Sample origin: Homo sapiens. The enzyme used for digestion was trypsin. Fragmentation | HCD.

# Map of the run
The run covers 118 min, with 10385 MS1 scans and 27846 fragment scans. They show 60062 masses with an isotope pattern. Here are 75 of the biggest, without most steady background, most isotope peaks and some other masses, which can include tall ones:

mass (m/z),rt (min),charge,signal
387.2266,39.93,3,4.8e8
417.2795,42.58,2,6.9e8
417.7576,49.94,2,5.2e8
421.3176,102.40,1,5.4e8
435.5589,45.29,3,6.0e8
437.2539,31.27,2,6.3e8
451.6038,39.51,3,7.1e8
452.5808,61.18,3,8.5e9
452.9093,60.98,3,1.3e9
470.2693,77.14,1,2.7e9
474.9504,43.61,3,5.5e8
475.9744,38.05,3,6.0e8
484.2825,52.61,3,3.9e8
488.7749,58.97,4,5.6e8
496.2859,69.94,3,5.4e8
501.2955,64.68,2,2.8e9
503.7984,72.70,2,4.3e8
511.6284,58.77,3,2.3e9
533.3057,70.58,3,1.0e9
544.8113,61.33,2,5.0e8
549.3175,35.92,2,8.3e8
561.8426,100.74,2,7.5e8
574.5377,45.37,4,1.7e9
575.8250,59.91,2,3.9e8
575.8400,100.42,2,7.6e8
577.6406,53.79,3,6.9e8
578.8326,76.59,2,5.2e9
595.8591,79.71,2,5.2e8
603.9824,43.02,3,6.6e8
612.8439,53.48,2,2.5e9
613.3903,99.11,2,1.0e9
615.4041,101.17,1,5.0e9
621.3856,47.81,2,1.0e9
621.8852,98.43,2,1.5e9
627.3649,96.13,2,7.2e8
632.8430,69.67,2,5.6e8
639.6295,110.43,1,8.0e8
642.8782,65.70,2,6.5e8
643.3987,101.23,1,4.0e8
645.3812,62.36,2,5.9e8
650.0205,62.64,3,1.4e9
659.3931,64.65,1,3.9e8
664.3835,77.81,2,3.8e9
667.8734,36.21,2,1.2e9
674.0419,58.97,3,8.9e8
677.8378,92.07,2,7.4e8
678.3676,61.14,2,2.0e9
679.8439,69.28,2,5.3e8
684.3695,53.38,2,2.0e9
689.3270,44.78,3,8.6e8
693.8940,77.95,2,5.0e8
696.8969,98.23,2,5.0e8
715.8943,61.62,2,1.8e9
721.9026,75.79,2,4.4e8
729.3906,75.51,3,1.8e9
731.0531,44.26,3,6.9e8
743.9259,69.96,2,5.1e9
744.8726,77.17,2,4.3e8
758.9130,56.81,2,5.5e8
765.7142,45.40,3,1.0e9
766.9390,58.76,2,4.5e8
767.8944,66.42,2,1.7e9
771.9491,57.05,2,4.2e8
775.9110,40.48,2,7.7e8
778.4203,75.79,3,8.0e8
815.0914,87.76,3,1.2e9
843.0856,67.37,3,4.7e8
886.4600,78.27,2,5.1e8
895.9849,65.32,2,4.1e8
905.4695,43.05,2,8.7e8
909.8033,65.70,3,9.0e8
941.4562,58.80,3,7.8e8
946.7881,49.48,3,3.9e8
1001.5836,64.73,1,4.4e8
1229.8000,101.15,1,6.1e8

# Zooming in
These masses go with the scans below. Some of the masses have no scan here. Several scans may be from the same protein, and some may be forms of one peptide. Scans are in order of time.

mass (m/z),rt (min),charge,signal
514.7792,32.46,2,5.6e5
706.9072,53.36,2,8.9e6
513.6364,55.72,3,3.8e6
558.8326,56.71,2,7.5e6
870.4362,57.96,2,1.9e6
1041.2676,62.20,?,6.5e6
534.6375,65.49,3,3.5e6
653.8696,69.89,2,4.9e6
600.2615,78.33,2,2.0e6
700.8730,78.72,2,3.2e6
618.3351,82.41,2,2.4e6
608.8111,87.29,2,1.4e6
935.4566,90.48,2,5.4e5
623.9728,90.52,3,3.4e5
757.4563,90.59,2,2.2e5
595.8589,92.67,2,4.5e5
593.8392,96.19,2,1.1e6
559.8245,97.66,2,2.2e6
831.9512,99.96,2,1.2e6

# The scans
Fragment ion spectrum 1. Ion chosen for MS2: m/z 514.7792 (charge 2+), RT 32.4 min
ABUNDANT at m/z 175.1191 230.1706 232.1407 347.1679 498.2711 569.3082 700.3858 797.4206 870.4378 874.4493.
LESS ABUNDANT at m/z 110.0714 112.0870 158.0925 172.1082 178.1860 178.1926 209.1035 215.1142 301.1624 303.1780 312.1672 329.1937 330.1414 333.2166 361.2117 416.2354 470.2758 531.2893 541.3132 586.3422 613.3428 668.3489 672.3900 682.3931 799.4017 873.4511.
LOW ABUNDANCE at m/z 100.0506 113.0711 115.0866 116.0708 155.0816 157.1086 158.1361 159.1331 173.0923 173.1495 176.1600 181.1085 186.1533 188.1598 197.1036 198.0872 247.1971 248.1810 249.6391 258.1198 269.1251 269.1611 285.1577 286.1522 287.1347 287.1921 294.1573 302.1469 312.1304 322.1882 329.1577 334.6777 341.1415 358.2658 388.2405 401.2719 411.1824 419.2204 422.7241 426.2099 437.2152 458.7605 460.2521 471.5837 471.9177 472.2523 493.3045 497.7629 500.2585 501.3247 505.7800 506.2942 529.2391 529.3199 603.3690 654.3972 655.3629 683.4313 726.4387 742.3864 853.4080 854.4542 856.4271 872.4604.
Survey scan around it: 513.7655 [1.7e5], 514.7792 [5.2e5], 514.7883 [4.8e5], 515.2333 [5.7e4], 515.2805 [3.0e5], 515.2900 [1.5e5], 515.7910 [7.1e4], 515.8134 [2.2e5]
Assignments: 232.1407 [y2] | 569.3082 [b3] | 175.1191 [y1] | 347.1679 [y3] | 230.1706 [cleaved tag] | 498.2711 [b2] | 797.4206 [b5] | 361.2117 [b1] | 158.0925 [y1-NH3] | 682.3931 [b4] | 215.1142 [y2-NH3] | 333.2166 [a1] | 330.1414 [y3-NH3] | 470.2758 [a2] | 541.3132 [a3] | 668.3489 [y6] | 112.0870 [R-NH3 immonium] | 531.2893 [y5] | 209.1035 [int HA] | 110.0714 [H immonium] | 654.3972 [a4] | 437.2152 [int HAIN(+0.98)] | 329.1577 [y3-H2O] | 157.1086 [y1-H2O] | 322.1882 [int HAI] | 460.2521 [y4] | 505.7800 [prec-H2O^2+] | 334.6777 [y6^2+] | 181.1085 [int HA-CO]
Leading candidate: (+229.16)-MHAIN(+0.98)GR, firm, 99%
Source protein: Ceruloplasmin (CP, P00450)

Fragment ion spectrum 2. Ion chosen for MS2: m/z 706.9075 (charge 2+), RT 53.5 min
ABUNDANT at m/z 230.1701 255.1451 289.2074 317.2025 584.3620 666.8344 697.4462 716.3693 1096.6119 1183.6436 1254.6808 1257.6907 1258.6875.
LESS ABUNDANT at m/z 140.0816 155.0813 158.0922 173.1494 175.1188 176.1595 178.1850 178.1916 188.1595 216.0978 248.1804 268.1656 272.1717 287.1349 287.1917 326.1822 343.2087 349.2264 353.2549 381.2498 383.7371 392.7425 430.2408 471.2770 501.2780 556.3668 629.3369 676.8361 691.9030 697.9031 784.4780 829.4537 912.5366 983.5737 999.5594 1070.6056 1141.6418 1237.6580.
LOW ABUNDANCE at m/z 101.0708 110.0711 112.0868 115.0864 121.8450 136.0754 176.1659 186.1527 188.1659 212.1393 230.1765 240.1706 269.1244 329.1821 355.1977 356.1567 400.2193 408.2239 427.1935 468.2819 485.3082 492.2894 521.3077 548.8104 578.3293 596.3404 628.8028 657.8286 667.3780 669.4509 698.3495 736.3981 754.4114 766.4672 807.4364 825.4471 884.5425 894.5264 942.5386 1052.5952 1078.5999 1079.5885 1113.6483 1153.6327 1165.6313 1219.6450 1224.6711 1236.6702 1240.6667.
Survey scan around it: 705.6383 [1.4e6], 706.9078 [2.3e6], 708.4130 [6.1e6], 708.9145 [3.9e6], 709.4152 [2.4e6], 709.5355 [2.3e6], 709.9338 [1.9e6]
Assignments: 1096.6119 [y11] | 230.1701 [cleaved tag] | 317.2025 [b1] | 255.1451 [y2-NH3] | 584.3620 [b4] | 289.2074 [a1] | 697.4462 [b5] | 716.3693 [y7] | 829.4537 [y8] | 272.1717 [y2] | 268.1656 [int PGI] | 556.3668 [a4] | 999.5594 [y10] | 471.2770 [b3] | 175.1188 [y1] | 697.9031 [prec-H2O^2+] | 1070.6056 [b9] | 912.5366 [b7] | 784.4780 [b6] | 155.0813 [int PG] | 381.2498 [int PGII] | 326.1822 [y3-NH3] | 430.2408 [y4] | 501.2780 [y5] | 343.2087 [y3] | 983.5737 [b8] | 216.0978 [int SQ] | 158.0922 [y1-NH3] | 1141.6418 [b10] | 629.3369 [y6] | 287.1349 [int SQA] | 468.2819 [int PGIIS] | 942.5386 [y9] | 596.3404 [int PGIISQ] | 1078.5999 [y11-H2O] | 766.4672 [b6-H2O] | 1052.5952 [b9-H2O] | 112.0868 [R-NH3 immonium] | 669.4509 [a5] | 269.1244 [int SQA-H2O] | 1079.5885 [y11-NH3] | 548.8104 [y11^2+] | 101.0708 [Q immonium] | 400.2193 [int ISQA] | 1113.6483 [a10] | 884.5425 [a7] | 894.5264 [b7-H2O] | 329.1821 [int ISQ]
Leading candidate: (+229.16)-SPGIISQASAPR, firm, 99%
Source protein: Dematin (DMTN, Q08495)

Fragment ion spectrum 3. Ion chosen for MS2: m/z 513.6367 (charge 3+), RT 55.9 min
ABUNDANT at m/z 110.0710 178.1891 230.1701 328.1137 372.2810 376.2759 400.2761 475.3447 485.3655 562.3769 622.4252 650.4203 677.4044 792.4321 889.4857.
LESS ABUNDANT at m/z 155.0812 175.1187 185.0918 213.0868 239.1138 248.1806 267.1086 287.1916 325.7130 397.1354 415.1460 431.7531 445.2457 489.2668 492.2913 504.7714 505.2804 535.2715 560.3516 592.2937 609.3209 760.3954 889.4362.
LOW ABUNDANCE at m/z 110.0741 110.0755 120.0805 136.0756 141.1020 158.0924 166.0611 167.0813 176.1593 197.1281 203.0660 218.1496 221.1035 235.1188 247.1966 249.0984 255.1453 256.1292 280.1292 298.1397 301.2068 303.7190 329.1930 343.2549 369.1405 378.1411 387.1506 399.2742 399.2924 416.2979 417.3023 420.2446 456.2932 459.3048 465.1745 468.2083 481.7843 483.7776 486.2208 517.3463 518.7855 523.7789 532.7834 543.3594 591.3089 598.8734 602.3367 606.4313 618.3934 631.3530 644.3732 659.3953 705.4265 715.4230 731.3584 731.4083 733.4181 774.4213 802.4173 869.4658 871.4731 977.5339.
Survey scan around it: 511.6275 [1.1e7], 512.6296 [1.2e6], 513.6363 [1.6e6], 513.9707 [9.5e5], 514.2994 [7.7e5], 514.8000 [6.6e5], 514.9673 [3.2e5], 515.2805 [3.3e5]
Assignments: 400.2761 [b2] | 110.0710 [H immonium] | 376.2759 [y1] | 792.4321 [y5] | 562.3769 [y3] | 677.4044 [y4] | 485.3655 [a3] | 230.1701 [cleaved tag] | 650.4203 [b4] | 622.4252 [a4] | 372.2810 [a2] | 475.3447 [y2] | 889.4857 [y6] | 328.1137 [int PDD] | 213.0868 [int PD] | 185.0918 [int PD-CO] | 287.1916 [b1] | 445.2457 [y6^2+] | 415.1460 [int PDDS] | 431.7531 [b6^2+] | 325.7130 [b4^2+] | 489.2668 [b7^2+] | 504.7714 [y7-H2O^2+] | 871.4731 [y6-H2O] | 523.7789 [b8-H2O^2+] | 774.4213 [y5-H2O] | 235.1188 [int HP] | 659.3953 [y4-H2O] | 532.7834 [b8^2+] | 203.0660 [int DS] | 977.5339 [b7] | 465.1745 [int HPDD]
Leading candidate: (+229.16)-GLIHPDDSVK(+229.16), firm, 99%
Source protein: 26S proteasome non-ATPase regulatory subunit 5 (PSMD5, Q16401)

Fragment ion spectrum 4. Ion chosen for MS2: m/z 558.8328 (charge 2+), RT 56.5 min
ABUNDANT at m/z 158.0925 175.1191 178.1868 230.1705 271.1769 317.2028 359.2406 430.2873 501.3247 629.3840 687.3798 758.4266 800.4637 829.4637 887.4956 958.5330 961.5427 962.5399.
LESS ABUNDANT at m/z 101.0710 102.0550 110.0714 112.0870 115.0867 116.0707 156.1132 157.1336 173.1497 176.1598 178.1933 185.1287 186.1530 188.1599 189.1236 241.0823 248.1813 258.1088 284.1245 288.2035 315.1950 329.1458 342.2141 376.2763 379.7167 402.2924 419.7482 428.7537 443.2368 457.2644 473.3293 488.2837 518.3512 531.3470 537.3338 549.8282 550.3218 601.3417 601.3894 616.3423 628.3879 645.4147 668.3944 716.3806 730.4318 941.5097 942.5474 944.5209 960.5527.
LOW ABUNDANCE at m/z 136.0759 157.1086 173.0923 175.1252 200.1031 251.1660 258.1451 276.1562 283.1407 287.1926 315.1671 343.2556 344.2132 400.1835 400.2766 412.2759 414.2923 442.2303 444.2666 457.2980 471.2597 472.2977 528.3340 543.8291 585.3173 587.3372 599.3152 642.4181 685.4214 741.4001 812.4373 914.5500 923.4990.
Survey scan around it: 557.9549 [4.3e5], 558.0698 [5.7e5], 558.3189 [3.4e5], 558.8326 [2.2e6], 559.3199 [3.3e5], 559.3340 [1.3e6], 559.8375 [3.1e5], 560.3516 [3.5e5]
Assignments: 175.1191 [y1] | 758.4266 [b5] | 829.4637 [b6] | 230.1705 [cleaved tag] | 629.3840 [b4] | 501.3247 [b3] | 359.2406 [y3] | 430.2873 [b2] | 800.4637 [y7] | 317.2028 [b1] | 158.0925 [y1-NH3] | 687.3798 [y6] | 271.1769 [y2-NH3] | 730.4318 [a5] | 549.8282 [prec-H2O^2+] | 942.5474 [b7] | 402.2924 [a2] | 342.2141 [y3-NH3] | 102.0550 [E immonium] | 329.1458 [int AQE] | 601.3894 [a4] | 288.2035 [y2] | 616.3423 [y5] | 550.3218 [prec-NH3^2+] | 258.1088 [int QE] | 185.1287 [int LA] | 101.0710 [Q immonium] | 473.3293 [a3] | 112.0870 [R-NH3 immonium] | 488.2837 [y4] | 157.1336 [int LA-CO] | 471.2597 [y4-NH3] | 200.1031 [int AQ] | 914.5500 [a7] | 741.4001 [b5-NH3] | 157.1086 [y1-H2O] | 599.3152 [y5-NH3] | 812.4373 [b6-NH3] | 412.2759 [b2-H2O] | 442.2303 [int LAQE] | 400.1835 [int AQEA]
Leading candidate: (+229.16)-SLAQEALR, firm, 99%
Source protein: Nck-associated protein 1 (NCKAP1, Q9Y2A7)

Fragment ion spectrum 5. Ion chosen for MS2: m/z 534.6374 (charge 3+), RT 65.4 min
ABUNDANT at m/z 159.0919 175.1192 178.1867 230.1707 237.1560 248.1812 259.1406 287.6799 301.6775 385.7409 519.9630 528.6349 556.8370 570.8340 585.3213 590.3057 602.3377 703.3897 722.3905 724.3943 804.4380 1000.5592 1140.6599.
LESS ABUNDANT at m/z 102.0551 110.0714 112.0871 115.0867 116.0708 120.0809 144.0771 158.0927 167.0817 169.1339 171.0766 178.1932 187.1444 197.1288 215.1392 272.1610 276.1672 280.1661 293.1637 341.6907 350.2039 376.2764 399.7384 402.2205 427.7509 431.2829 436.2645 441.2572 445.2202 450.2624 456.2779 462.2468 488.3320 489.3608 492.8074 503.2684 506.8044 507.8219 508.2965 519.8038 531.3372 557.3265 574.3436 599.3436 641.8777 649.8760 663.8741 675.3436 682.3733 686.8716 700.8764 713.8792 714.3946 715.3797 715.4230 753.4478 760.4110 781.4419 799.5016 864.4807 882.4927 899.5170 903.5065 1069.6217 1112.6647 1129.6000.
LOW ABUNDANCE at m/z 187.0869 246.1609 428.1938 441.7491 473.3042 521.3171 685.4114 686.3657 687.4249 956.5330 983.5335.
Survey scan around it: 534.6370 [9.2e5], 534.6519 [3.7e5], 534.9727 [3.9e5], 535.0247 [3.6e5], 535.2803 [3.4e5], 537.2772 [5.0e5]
Assignments: 585.3213 [b3-NH3] | 590.3057 [y5] | 804.4380 [y7] | 570.8340 [b9^2+] | 159.0919 [W immonium] | 175.1192 [y1] | 1000.5592 [y9] | 237.1560 [b2^2+] | 703.3897 [y6] | 301.6775 [b3^2+] | 230.1707 [cleaved tag] | 528.6349 [prec-H2O^3+] | 1140.6599 [b9] | 259.1406 [y2-NH3] | 450.2624 [b6^2+] | 158.0927 [y1-NH3] | 781.4419 [b5-NH3] | 663.8741 [b10^2+] | 1112.6647 [a9] | 462.2468 [y3] | 399.7384 [b5^2+] | 456.2779 [b2-NH3] | 169.1339 [int PV-CO] | 506.8044 [b7^2+] | 445.2202 [y3-NH3] | 187.1444 [int TL-CO] | 293.1637 [b3-NH3^2+] | 441.2572 [b6-H2O^2+] | 276.1672 [y2] | 350.2039 [b4^2+] | 1069.6217 [b8] | 1129.6000 [y10] | 682.3733 [b4-NH3] | 714.3946 [b11^2+] | 903.5065 [y8] | 882.4927 [b6-NH3] | 215.1392 [int TL] | 112.0871 [R-NH3 immonium] | 341.6907 [b4-NH3^2+] | 197.1288 [int PV] | 272.1610 [int TLG] | 899.5170 [b6] | 102.0551 [E immonium] | 473.3042 [b2] | 983.5335 [y9-NH3] | 441.7491 [b6-NH3^2+] | 686.3657 [y6-NH3]
Leading candidate: (+229.16)-SREPVTLGAWTR, firm, 99%
Source protein: Agrin (AGRN, O00468)

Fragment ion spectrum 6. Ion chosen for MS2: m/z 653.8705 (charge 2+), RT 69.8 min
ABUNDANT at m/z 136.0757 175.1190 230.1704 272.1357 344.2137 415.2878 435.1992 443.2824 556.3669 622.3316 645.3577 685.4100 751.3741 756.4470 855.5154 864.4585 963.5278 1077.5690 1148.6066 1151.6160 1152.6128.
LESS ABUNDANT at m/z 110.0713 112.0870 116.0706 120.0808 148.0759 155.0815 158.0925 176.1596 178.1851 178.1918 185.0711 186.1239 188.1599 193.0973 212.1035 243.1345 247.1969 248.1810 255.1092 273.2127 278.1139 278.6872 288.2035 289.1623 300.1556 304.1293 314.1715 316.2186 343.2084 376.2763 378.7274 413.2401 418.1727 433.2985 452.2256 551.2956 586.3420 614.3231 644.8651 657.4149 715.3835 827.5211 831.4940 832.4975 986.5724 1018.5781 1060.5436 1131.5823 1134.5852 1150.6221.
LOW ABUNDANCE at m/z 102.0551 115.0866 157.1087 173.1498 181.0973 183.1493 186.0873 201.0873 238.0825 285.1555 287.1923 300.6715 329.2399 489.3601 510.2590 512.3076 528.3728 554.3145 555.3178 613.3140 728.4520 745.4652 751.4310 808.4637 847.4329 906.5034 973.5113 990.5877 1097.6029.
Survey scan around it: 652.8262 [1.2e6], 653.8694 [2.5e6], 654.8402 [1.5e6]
Assignments: 756.4470 [b5] | 175.1190 [y1] | 685.4100 [b4] | 136.0757 [Y immonium] | 230.1704 [cleaved tag] | 344.2137 [b1] | 443.2824 [b2] | 855.5154 [b6] | 622.3316 [y5] | 556.3669 [b3] | 864.4585 [y7] | 415.2878 [a2] | 272.1357 [y2-NH3] | 645.3577 [prec-NH3^2+] | 963.5278 [y8] | 751.3741 [y6] | 435.1992 [y3-NH3] | 316.2186 [a1] | 158.0925 [y1-NH3] | 452.2256 [y3] | 112.0870 [R-NH3 immonium] | 314.1715 [int IEA] | 278.1139 [int YN] | 289.1623 [y2] | 1018.5781 [b7] | 657.4149 [a4] | 827.5211 [a6] | 413.2401 [int VIEA] | 551.2956 [y4] | 243.1345 [int IE] | 300.1556 [int EAV] | 644.8651 [prec-H2O^2+] | 102.0551 [E immonium] | 528.3728 [a3] | 728.4520 [a5] | 157.1087 [y1-H2O] | 990.5877 [a7] | 201.0873 [int EA] | 847.4329 [y7-NH3]
Leading candidate: (+229.16)-NVIEAVYNR, firm, 99%
Source protein: Protein phosphatase 1A (PPM1A, P35813)

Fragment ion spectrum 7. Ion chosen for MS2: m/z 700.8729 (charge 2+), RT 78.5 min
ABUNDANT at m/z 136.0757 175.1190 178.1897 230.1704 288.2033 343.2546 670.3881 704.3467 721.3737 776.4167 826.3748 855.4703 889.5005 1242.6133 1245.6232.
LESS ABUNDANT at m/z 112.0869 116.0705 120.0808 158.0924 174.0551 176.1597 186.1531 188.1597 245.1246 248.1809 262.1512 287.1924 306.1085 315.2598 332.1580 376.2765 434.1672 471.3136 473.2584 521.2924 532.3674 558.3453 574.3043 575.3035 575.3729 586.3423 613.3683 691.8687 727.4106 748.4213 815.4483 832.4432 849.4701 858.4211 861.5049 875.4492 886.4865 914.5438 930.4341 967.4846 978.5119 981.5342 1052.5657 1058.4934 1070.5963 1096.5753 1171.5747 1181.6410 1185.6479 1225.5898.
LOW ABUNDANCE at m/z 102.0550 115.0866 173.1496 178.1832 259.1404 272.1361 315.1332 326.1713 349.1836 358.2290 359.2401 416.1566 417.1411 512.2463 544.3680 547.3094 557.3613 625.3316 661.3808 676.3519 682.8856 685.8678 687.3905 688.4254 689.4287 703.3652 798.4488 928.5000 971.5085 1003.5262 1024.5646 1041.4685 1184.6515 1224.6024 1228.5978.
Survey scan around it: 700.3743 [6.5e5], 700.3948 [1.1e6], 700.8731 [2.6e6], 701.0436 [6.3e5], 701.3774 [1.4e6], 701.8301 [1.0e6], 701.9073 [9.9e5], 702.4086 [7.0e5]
Assignments: 230.1704 [cleaved tag] | 175.1190 [y1] | 776.4167 [b4] | 136.0757 [Y immonium] | 826.3748 [y6-NH3] | 343.2546 [b1] | 889.5005 [b5] | 1058.4934 [y8] | 158.0924 [y1-NH3] | 315.2598 [a1] | 471.3136 [b2] | 861.5049 [a5] | 930.4341 [y7] | 748.4213 [a4] | 691.8687 [prec-H2O^2+] | 558.3453 [b3] | 332.1580 [y3-NH3] | 1052.5657 [b6] | 245.1246 [y2-NH3] | 262.1512 [y2] | 112.0869 [R-NH3 immonium] | 434.1672 [int QSW(+31.99)] | 512.2463 [y4] | 625.3316 [y5] | 1041.4685 [y8-NH3] | 416.1566 [int QSW(+31.99)-H2O] | 1024.5646 [a6] | 349.1836 [y3]
Leading candidate: (+229.16)-LQSW(+31.99)LYSSR, good, 90%
Source protein: NADH dehydrogenase [ubiquinone] 1 alpha subcomplex subunit 10, mitochondrial (NDUFA10, O95299)

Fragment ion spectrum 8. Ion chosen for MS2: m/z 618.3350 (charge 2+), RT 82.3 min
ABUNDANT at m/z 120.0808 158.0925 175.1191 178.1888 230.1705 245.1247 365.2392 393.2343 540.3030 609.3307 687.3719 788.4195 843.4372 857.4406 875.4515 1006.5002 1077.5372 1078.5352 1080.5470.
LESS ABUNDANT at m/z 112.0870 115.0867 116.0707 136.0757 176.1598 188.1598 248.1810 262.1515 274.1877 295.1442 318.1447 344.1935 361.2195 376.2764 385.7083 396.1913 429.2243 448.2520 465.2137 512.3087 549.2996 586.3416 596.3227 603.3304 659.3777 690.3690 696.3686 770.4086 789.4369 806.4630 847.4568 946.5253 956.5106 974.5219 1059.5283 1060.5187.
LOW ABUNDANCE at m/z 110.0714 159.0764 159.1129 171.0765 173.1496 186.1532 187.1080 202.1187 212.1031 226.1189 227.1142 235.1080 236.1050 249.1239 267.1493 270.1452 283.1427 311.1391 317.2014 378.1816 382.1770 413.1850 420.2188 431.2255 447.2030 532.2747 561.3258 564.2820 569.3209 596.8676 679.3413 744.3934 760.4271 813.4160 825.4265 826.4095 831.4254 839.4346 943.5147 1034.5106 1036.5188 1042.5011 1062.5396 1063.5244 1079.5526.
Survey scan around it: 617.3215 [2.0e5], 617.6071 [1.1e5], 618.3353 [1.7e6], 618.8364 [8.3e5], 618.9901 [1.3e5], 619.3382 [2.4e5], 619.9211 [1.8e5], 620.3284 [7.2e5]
Assignments: 230.1705 [cleaved tag] | 175.1191 [y1] | 540.3030 [b2] | 875.4515 [b5] | 393.2343 [b1] | 843.4372 [y7] | 788.4195 [b4] | 687.3719 [b3] | 365.2392 [a1] | 245.1247 [y2-NH3] | 857.4406 [b5-H2O] | 120.0808 [F immonium] | 609.3307 [prec-H2O^2+] | 158.0925 [y1-NH3] | 696.3686 [y6] | 770.4086 [b4-H2O] | 262.1515 [y2] | 549.2996 [y5] | 847.4568 [a5] | 112.0870 [R-NH3 immonium] | 295.1442 [int FF] | 659.3777 [a3] | 512.3087 [a2] | 136.0757 [Y immonium] | 448.2520 [y4] | 946.5253 [a6] | 956.5106 [b6-H2O] | 974.5219 [b6] | 344.1935 [y3-NH3] | 396.1913 [int FFT] | 361.2195 [y3] | 159.1129 [int SV-CO] | 760.4271 [a4] | 187.1080 [int SV] | 532.2747 [y5-NH3] | 825.4265 [y7-H2O] | 249.1239 [int FT] | 378.1816 [int FFT-H2O] | 826.4095 [y7-NH3] | 679.3413 [y6-NH3] | 431.2255 [y4-NH3] | 267.1493 [int FF-CO]
Leading candidate: (+229.16)-YFFTSVSR, firm, 99%
Source protein: HLA class I histocompatibility antigen, A alpha chain (HLA-A, P04439)

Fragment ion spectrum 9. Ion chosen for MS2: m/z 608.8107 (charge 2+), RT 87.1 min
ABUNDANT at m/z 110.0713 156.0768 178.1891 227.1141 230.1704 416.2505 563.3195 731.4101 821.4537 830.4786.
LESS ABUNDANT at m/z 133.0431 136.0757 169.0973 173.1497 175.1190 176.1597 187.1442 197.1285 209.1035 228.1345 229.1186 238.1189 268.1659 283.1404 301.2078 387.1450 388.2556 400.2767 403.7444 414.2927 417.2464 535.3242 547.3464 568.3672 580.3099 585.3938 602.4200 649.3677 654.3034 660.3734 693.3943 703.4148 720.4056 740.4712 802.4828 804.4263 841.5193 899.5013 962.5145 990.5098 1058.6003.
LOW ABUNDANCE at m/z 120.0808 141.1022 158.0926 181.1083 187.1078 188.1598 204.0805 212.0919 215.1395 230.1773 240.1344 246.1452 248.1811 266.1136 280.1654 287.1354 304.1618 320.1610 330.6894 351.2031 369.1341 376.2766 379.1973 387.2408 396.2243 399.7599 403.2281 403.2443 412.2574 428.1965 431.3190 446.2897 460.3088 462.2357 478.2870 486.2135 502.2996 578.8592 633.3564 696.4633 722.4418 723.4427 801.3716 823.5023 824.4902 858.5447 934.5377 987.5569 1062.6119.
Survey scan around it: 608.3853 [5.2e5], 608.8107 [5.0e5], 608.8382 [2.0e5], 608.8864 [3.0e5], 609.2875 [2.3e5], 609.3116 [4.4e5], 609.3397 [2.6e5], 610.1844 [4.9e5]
Assignments: 156.0768 [y1] | 563.3195 [b2] | 731.4101 [b4] | 416.2505 [b1] | 110.0713 [H immonium] | 230.1704 [cleaved tag] | 830.4786 [b5] | 227.1141 [y2] | 133.0431 [C(cam) immonium] | 703.4148 [a4] | 802.4828 [a5] | 990.5098 [b6] | 388.2556 [a1] | 268.1659 [int PAV] | 387.1450 [y3] | 535.3242 [a2] | 962.5145 [a6] | 660.3734 [b3] | 209.1035 [y2-H2O] | 654.3034 [y6] | 169.0973 [int PA] | 120.0808 [F immonium] | 141.1022 [int PA-CO] | 486.2135 [y4] | 369.1341 [y3-H2O] | 801.3716 [y7] | 428.1965 [int PAVC(+57.02)]
Leading candidate: (+229.16)-WFPAVC(+57.02)AH, firm, 99%
Source protein: Double-stranded RNA-specific adenosine deaminase (ADAR, P55265)

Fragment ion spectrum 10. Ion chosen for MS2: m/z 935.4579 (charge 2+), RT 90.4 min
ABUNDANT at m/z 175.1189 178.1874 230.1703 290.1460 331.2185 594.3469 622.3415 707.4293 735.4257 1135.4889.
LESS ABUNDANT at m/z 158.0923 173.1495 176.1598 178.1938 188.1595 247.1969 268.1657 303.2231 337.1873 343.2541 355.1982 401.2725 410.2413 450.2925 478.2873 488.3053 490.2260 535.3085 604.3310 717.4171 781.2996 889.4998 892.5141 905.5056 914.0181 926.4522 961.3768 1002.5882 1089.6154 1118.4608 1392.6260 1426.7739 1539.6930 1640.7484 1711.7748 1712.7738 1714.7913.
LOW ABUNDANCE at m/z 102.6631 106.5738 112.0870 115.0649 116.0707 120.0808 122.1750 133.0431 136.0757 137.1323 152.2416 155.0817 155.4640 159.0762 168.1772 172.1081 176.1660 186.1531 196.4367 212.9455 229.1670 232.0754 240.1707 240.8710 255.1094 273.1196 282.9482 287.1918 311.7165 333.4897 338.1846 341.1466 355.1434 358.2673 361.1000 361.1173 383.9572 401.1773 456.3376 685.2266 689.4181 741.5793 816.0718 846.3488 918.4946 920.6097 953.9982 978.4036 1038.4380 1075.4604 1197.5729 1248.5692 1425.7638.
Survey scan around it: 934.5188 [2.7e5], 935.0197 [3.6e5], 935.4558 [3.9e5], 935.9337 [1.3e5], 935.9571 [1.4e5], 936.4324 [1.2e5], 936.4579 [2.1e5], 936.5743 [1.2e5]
Assignments: 230.1703 [cleaved tag] | 175.1189 [y1] | 622.3415 [b4] | 1135.4889 [y10] | 735.4257 [b5] | 707.4293 [a5] | 331.2185 [b1] | 594.3469 [a4] | 290.1460 [y2] | 535.3085 [b3] | 303.2231 [a1] | 1392.6260 [y13] | 889.4998 [b7] | 158.0923 [y1-NH3] | 478.2873 [b2] | 1539.6930 [y14] | 355.1982 [int GSLP] | 604.3310 [b4-H2O] | 450.2925 [a2] | 268.1657 [int LPG] | 717.4171 [b5-H2O] | 1118.4608 [y10-NH3] | 781.2996 [y6] | 1089.6154 [b9] | 1002.5882 [b8] | 490.2260 [y4] | 926.4522 [prec-H2O^2+] | 1248.5692 [y11] | 273.1196 [y2-NH3] | 155.0817 [int PG] | 401.1773 [y3-H2O] | 133.0431 [C(cam) immonium] | 120.0808 [F immonium] | 232.0754 [int C(+57.02)A] | 1038.4380 [y9] | 361.1173 [int C(+57.02)AE] | 112.0870 [R-NH3 immonium]
Leading candidate: (+229.16)-TFGSLPGLSMC(+57.02)AEDR, firm, 99%
Source protein: Ceruloplasmin (CP, P00450)

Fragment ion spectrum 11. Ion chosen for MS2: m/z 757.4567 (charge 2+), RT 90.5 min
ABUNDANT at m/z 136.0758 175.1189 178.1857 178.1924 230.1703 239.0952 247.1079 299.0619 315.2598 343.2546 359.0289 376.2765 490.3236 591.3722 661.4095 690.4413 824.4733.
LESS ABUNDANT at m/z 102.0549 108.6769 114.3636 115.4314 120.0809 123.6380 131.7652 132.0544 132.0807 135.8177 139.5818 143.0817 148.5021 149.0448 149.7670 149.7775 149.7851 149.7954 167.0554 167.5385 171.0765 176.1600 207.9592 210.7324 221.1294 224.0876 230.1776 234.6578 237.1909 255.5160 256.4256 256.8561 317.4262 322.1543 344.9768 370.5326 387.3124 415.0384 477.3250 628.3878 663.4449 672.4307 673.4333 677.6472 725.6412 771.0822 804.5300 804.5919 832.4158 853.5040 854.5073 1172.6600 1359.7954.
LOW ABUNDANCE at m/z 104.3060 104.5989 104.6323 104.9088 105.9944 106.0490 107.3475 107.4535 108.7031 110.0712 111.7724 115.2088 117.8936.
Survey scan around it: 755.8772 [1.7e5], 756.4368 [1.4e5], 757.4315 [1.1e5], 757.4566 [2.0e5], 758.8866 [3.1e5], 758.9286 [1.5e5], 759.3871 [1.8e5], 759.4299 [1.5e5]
Assignments: 230.1703 [cleaved tag] | 661.4095 [y4] | 343.2546 [b1] | 591.3722 [b3] | 690.4413 [b4] | 824.4733 [y5] | 376.2765 [y1] | 490.3236 [b2] | 136.0758 [Y immonium] | 315.2598 [a1] | 120.0809 [F immonium] | 672.4307 [b4-H2O] | 477.3250 [y2] | 853.5040 [b5]
Leading candidate: (+229.16)-LFTVYPSTK(+229.16), firm, 99%
Source protein: Hemoglobin subunit mu (HBM, Q6B0K9) (or a close relative)

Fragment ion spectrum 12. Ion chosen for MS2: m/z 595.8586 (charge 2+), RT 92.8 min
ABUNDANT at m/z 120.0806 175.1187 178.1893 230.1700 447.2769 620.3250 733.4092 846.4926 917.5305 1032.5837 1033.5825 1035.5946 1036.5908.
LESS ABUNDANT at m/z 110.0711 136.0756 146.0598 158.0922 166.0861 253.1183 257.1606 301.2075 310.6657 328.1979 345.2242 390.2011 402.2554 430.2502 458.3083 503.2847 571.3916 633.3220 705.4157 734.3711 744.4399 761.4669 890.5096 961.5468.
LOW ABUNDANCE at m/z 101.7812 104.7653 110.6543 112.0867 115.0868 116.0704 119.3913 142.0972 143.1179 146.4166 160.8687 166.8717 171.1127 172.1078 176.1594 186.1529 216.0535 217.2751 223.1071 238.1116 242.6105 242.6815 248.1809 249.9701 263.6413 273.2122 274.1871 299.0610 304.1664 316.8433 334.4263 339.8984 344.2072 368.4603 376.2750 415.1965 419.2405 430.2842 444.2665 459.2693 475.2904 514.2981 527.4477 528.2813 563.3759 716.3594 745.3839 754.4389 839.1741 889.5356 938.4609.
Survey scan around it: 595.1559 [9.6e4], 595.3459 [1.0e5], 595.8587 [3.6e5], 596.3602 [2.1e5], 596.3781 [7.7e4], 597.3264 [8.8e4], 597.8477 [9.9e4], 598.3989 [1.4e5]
Assignments: 175.1187 [y1] | 733.4092 [b4] | 230.1700 [cleaved tag] | 620.3250 [b3] | 917.5305 [b6] | 846.4926 [b5] | 761.4669 [y6] | 571.3916 [y5] | 257.1606 [y2-NH3] | 744.4399 [y6-NH3] | 458.3083 [y4] | 890.5096 [y7] | 430.2502 [b2] | 301.2075 [b1] | 345.2242 [y3] | 705.4157 [a4] | 328.1979 [y3-NH3] | 402.2554 [a2] | 158.0922 [y1-NH3] | 273.2122 [a1] | 889.5356 [a6] | 274.1871 [y2] | 112.0867 [R-NH3 immonium]
Leading candidate: (+229.16)-AEW(+3.99)LLAVR, good, 90%
Source protein: L-aminoadipate-semialdehyde dehydrogenase-phosphopantetheinyl transferase (AASDHPPT, Q9NRN7)

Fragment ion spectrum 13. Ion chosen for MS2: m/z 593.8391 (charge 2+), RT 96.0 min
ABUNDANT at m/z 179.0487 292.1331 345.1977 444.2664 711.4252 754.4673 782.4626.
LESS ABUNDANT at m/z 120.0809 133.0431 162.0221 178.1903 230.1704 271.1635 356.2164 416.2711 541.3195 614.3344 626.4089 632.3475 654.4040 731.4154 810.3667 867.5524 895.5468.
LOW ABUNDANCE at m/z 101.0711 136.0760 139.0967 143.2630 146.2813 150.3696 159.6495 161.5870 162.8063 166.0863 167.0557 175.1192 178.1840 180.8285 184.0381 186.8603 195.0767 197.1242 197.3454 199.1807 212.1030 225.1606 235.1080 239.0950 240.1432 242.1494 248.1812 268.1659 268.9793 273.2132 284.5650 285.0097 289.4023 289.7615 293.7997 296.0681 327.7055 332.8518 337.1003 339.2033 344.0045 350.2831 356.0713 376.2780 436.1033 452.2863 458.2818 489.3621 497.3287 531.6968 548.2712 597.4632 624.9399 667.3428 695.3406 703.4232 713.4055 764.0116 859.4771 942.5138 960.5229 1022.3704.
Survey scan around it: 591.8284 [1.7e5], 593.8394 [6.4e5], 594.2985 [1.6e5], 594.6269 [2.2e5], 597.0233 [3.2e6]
Assignments: 782.4626 [b6] | 179.0487 [y1] | 711.4252 [b5] | 444.2664 [b2] | 754.4673 [a6] | 345.1977 [b1] | 292.1331 [y2] | 895.5468 [b7] | 416.2711 [a2] | 654.4040 [b4] | 133.0431 [C(cam) immonium] | 541.3195 [b3] | 230.1704 [cleaved tag] | 867.5524 [a7] | 626.4089 [a4] | 339.2033 [int PIGA] | 268.1659 [int PIG] | 452.2863 [int PIGAI] | 242.1494 [int IGA]
Leading candidate: (+229.16)-DVPIGAIIC(+57.02), firm, 99%
Source protein: Dihydrolipoyllysine-residue acetyltransferase component of pyruvate dehydrogenase complex, mitochondrial (DLAT, P10515)

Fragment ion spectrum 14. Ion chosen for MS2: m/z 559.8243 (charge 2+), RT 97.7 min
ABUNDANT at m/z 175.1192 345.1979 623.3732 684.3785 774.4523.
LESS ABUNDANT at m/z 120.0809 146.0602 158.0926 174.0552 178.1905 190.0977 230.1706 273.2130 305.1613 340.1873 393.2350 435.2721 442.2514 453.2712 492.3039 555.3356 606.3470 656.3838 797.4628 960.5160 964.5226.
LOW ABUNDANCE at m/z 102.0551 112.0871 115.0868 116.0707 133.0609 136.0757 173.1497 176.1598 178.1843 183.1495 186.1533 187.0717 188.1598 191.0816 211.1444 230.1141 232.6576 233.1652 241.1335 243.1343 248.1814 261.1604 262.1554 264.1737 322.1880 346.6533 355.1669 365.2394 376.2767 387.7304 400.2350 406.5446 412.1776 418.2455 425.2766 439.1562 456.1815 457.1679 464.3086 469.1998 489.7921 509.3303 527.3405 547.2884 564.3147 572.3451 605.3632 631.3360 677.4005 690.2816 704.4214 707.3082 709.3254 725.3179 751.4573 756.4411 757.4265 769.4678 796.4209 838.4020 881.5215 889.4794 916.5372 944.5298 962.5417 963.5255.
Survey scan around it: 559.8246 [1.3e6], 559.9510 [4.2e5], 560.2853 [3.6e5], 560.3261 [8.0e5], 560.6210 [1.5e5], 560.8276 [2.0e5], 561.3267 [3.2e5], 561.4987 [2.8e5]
Assignments: 774.4523 [y6] | 684.3785 [b4] | 345.1979 [b1] | 175.1192 [y1] | 230.1706 [cleaved tag] | 797.4628 [b5] | 435.2721 [y3] | 120.0809 [F immonium] | 555.3356 [b3] | 340.1873 [int PLE] | 305.1613 [y2-NH3] | 656.3838 [a4] | 442.2514 [b2] | 158.0926 [y1-NH3] | 453.2712 [int PLEL] | 757.4265 [y6-NH3] | 211.1444 [int PL] | 322.1880 [y2] | 527.3405 [a3] | 769.4678 [a5] | 183.1495 [int PL-CO] | 564.3147 [y4] | 418.2455 [y3-NH3] | 233.1652 [int LF-CO] | 677.4005 [y5] | 944.5298 [b6] | 112.0871 [R-NH3 immonium] | 243.1343 [int LE] | 102.0551 [E immonium] | 756.4411 [y6-H2O] | 916.5372 [a6] | 261.1604 [int LF] | 547.2884 [y4-NH3] | 387.7304 [y6^2+]
Leading candidate: (+229.16)-DPLELFR, firm, 99%
Source protein: 26S proteasome non-ATPase regulatory subunit 5 (PSMD5, Q16401)

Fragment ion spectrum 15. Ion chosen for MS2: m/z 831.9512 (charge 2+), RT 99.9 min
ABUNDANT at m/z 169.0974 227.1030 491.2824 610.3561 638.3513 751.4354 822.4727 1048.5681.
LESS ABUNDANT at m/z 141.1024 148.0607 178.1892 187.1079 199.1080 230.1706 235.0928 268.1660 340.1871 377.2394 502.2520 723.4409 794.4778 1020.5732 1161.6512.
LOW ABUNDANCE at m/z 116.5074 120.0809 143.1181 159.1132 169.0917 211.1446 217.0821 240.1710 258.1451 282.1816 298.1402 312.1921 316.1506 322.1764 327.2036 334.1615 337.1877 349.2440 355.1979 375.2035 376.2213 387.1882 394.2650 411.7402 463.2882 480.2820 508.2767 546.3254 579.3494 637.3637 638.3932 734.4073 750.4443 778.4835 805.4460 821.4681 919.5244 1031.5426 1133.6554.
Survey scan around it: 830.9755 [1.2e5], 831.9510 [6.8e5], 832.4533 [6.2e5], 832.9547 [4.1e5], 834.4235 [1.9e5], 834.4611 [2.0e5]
Assignments: 822.4727 [b5] | 751.4354 [b4] | 638.3513 [b3] | 169.0974 [int AP] | 1048.5681 [b7] | 227.1030 [int PE] | 491.2824 [b2] | 610.3561 [a3] | 141.1024 [int AP-CO] | 268.1660 [int PAV] | 235.0928 [y2] | 723.4409 [a4] | 1161.6512 [b8] | 1020.5732 [a7] | 340.1871 [int PEL] | 230.1706 [cleaved tag] | 199.1080 [int PE-CO] | 794.4778 [a5] | 377.2394 [b1] | 502.2520 [y5] | 148.0607 [y1] | 187.1079 [int VS] | 298.1402 [int APE] | 355.1979 [int PAVS] | 1133.6554 [a8] | 282.1816 [int LAP] | 334.1615 [y3] | 211.1446 [int LP] | 159.1132 [int VS-CO] | 217.0821 [y2-H2O] | 463.2882 [a2] | 349.2440 [a1] | 919.5244 [b6] | 120.0809 [F immonium] | 805.4460 [b5-NH3] | 316.1506 [y3-H2O] | 508.2767 [int PELPA] | 734.4073 [b4-NH3] | 1031.5426 [b7-NH3] | 258.1451 [int AVS] | 375.2035 [int NFL] | 322.1764 [int PEL-H2O] | 387.1882 [y4-H2O]
Leading candidate: (+229.16)-FNFLAPELPAVSE, firm, 99%
Source protein: Trifunctional enzyme subunit beta, mitochondrial (HADHB, P55084)

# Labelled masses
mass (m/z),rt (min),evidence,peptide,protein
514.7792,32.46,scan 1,(+229.16)-MHAIN(+0.98)GR,CP
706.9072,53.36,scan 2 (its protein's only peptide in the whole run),(+229.16)-SPGIISQASAPR,DMTN (rests on one peptide)
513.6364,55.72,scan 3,(+229.16)-GLIHPDDSVK(+229.16),PSMD5
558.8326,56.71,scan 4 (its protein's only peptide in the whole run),(+229.16)-SLAQEALR,NCKAP1 (rests on one peptide)
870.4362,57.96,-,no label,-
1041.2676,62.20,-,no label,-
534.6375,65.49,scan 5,(+229.16)-SREPVTLGAWTR,AGRN
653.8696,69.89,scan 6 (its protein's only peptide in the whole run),(+229.16)-NVIEAVYNR,PPM1A (rests on one peptide)
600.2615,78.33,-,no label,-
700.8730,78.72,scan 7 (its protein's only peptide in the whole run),(+229.16)-LQSW(+31.99)LYSSR,NDUFA10 (rests on one peptide)
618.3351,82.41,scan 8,(+229.16)-YFFTSVSR,HLA-A
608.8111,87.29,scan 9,(+229.16)-WFPAVC(+57.02)AH,ADAR
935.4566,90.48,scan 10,(+229.16)-TFGSLPGLSMC(+57.02)AEDR,CP
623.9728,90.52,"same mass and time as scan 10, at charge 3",(+229.16)-TFGSLPGLSMC(+57.02)AEDR,CP
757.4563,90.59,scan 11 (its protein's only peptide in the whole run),(+229.16)-LFTVYPSTK(+229.16),HBM (or a close relative) (rests on one peptide)
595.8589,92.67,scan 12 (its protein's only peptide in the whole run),(+229.16)-AEW(+3.99)LLAVR,AASDHPPT (rests on one peptide)
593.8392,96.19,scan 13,(+229.16)-DVPIGAIIC(+57.02),DLAT
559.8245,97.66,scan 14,(+229.16)-DPLELFR,PSMD5
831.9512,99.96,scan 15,(+229.16)-FNFLAPELPAVSE,HADHB

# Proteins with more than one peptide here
- Scans 1 and 10: 2 peptides of Ceruloplasmin (CP, P00450). These scans cover residues 266-280 and 958-964 of its 1065 residues.
- Scans 3 and 14: 2 peptides of 26S proteasome non-ATPase regulatory subunit 5 (PSMD5, Q16401). These scans cover residues 91-100 and 394-400 of its 504 residues.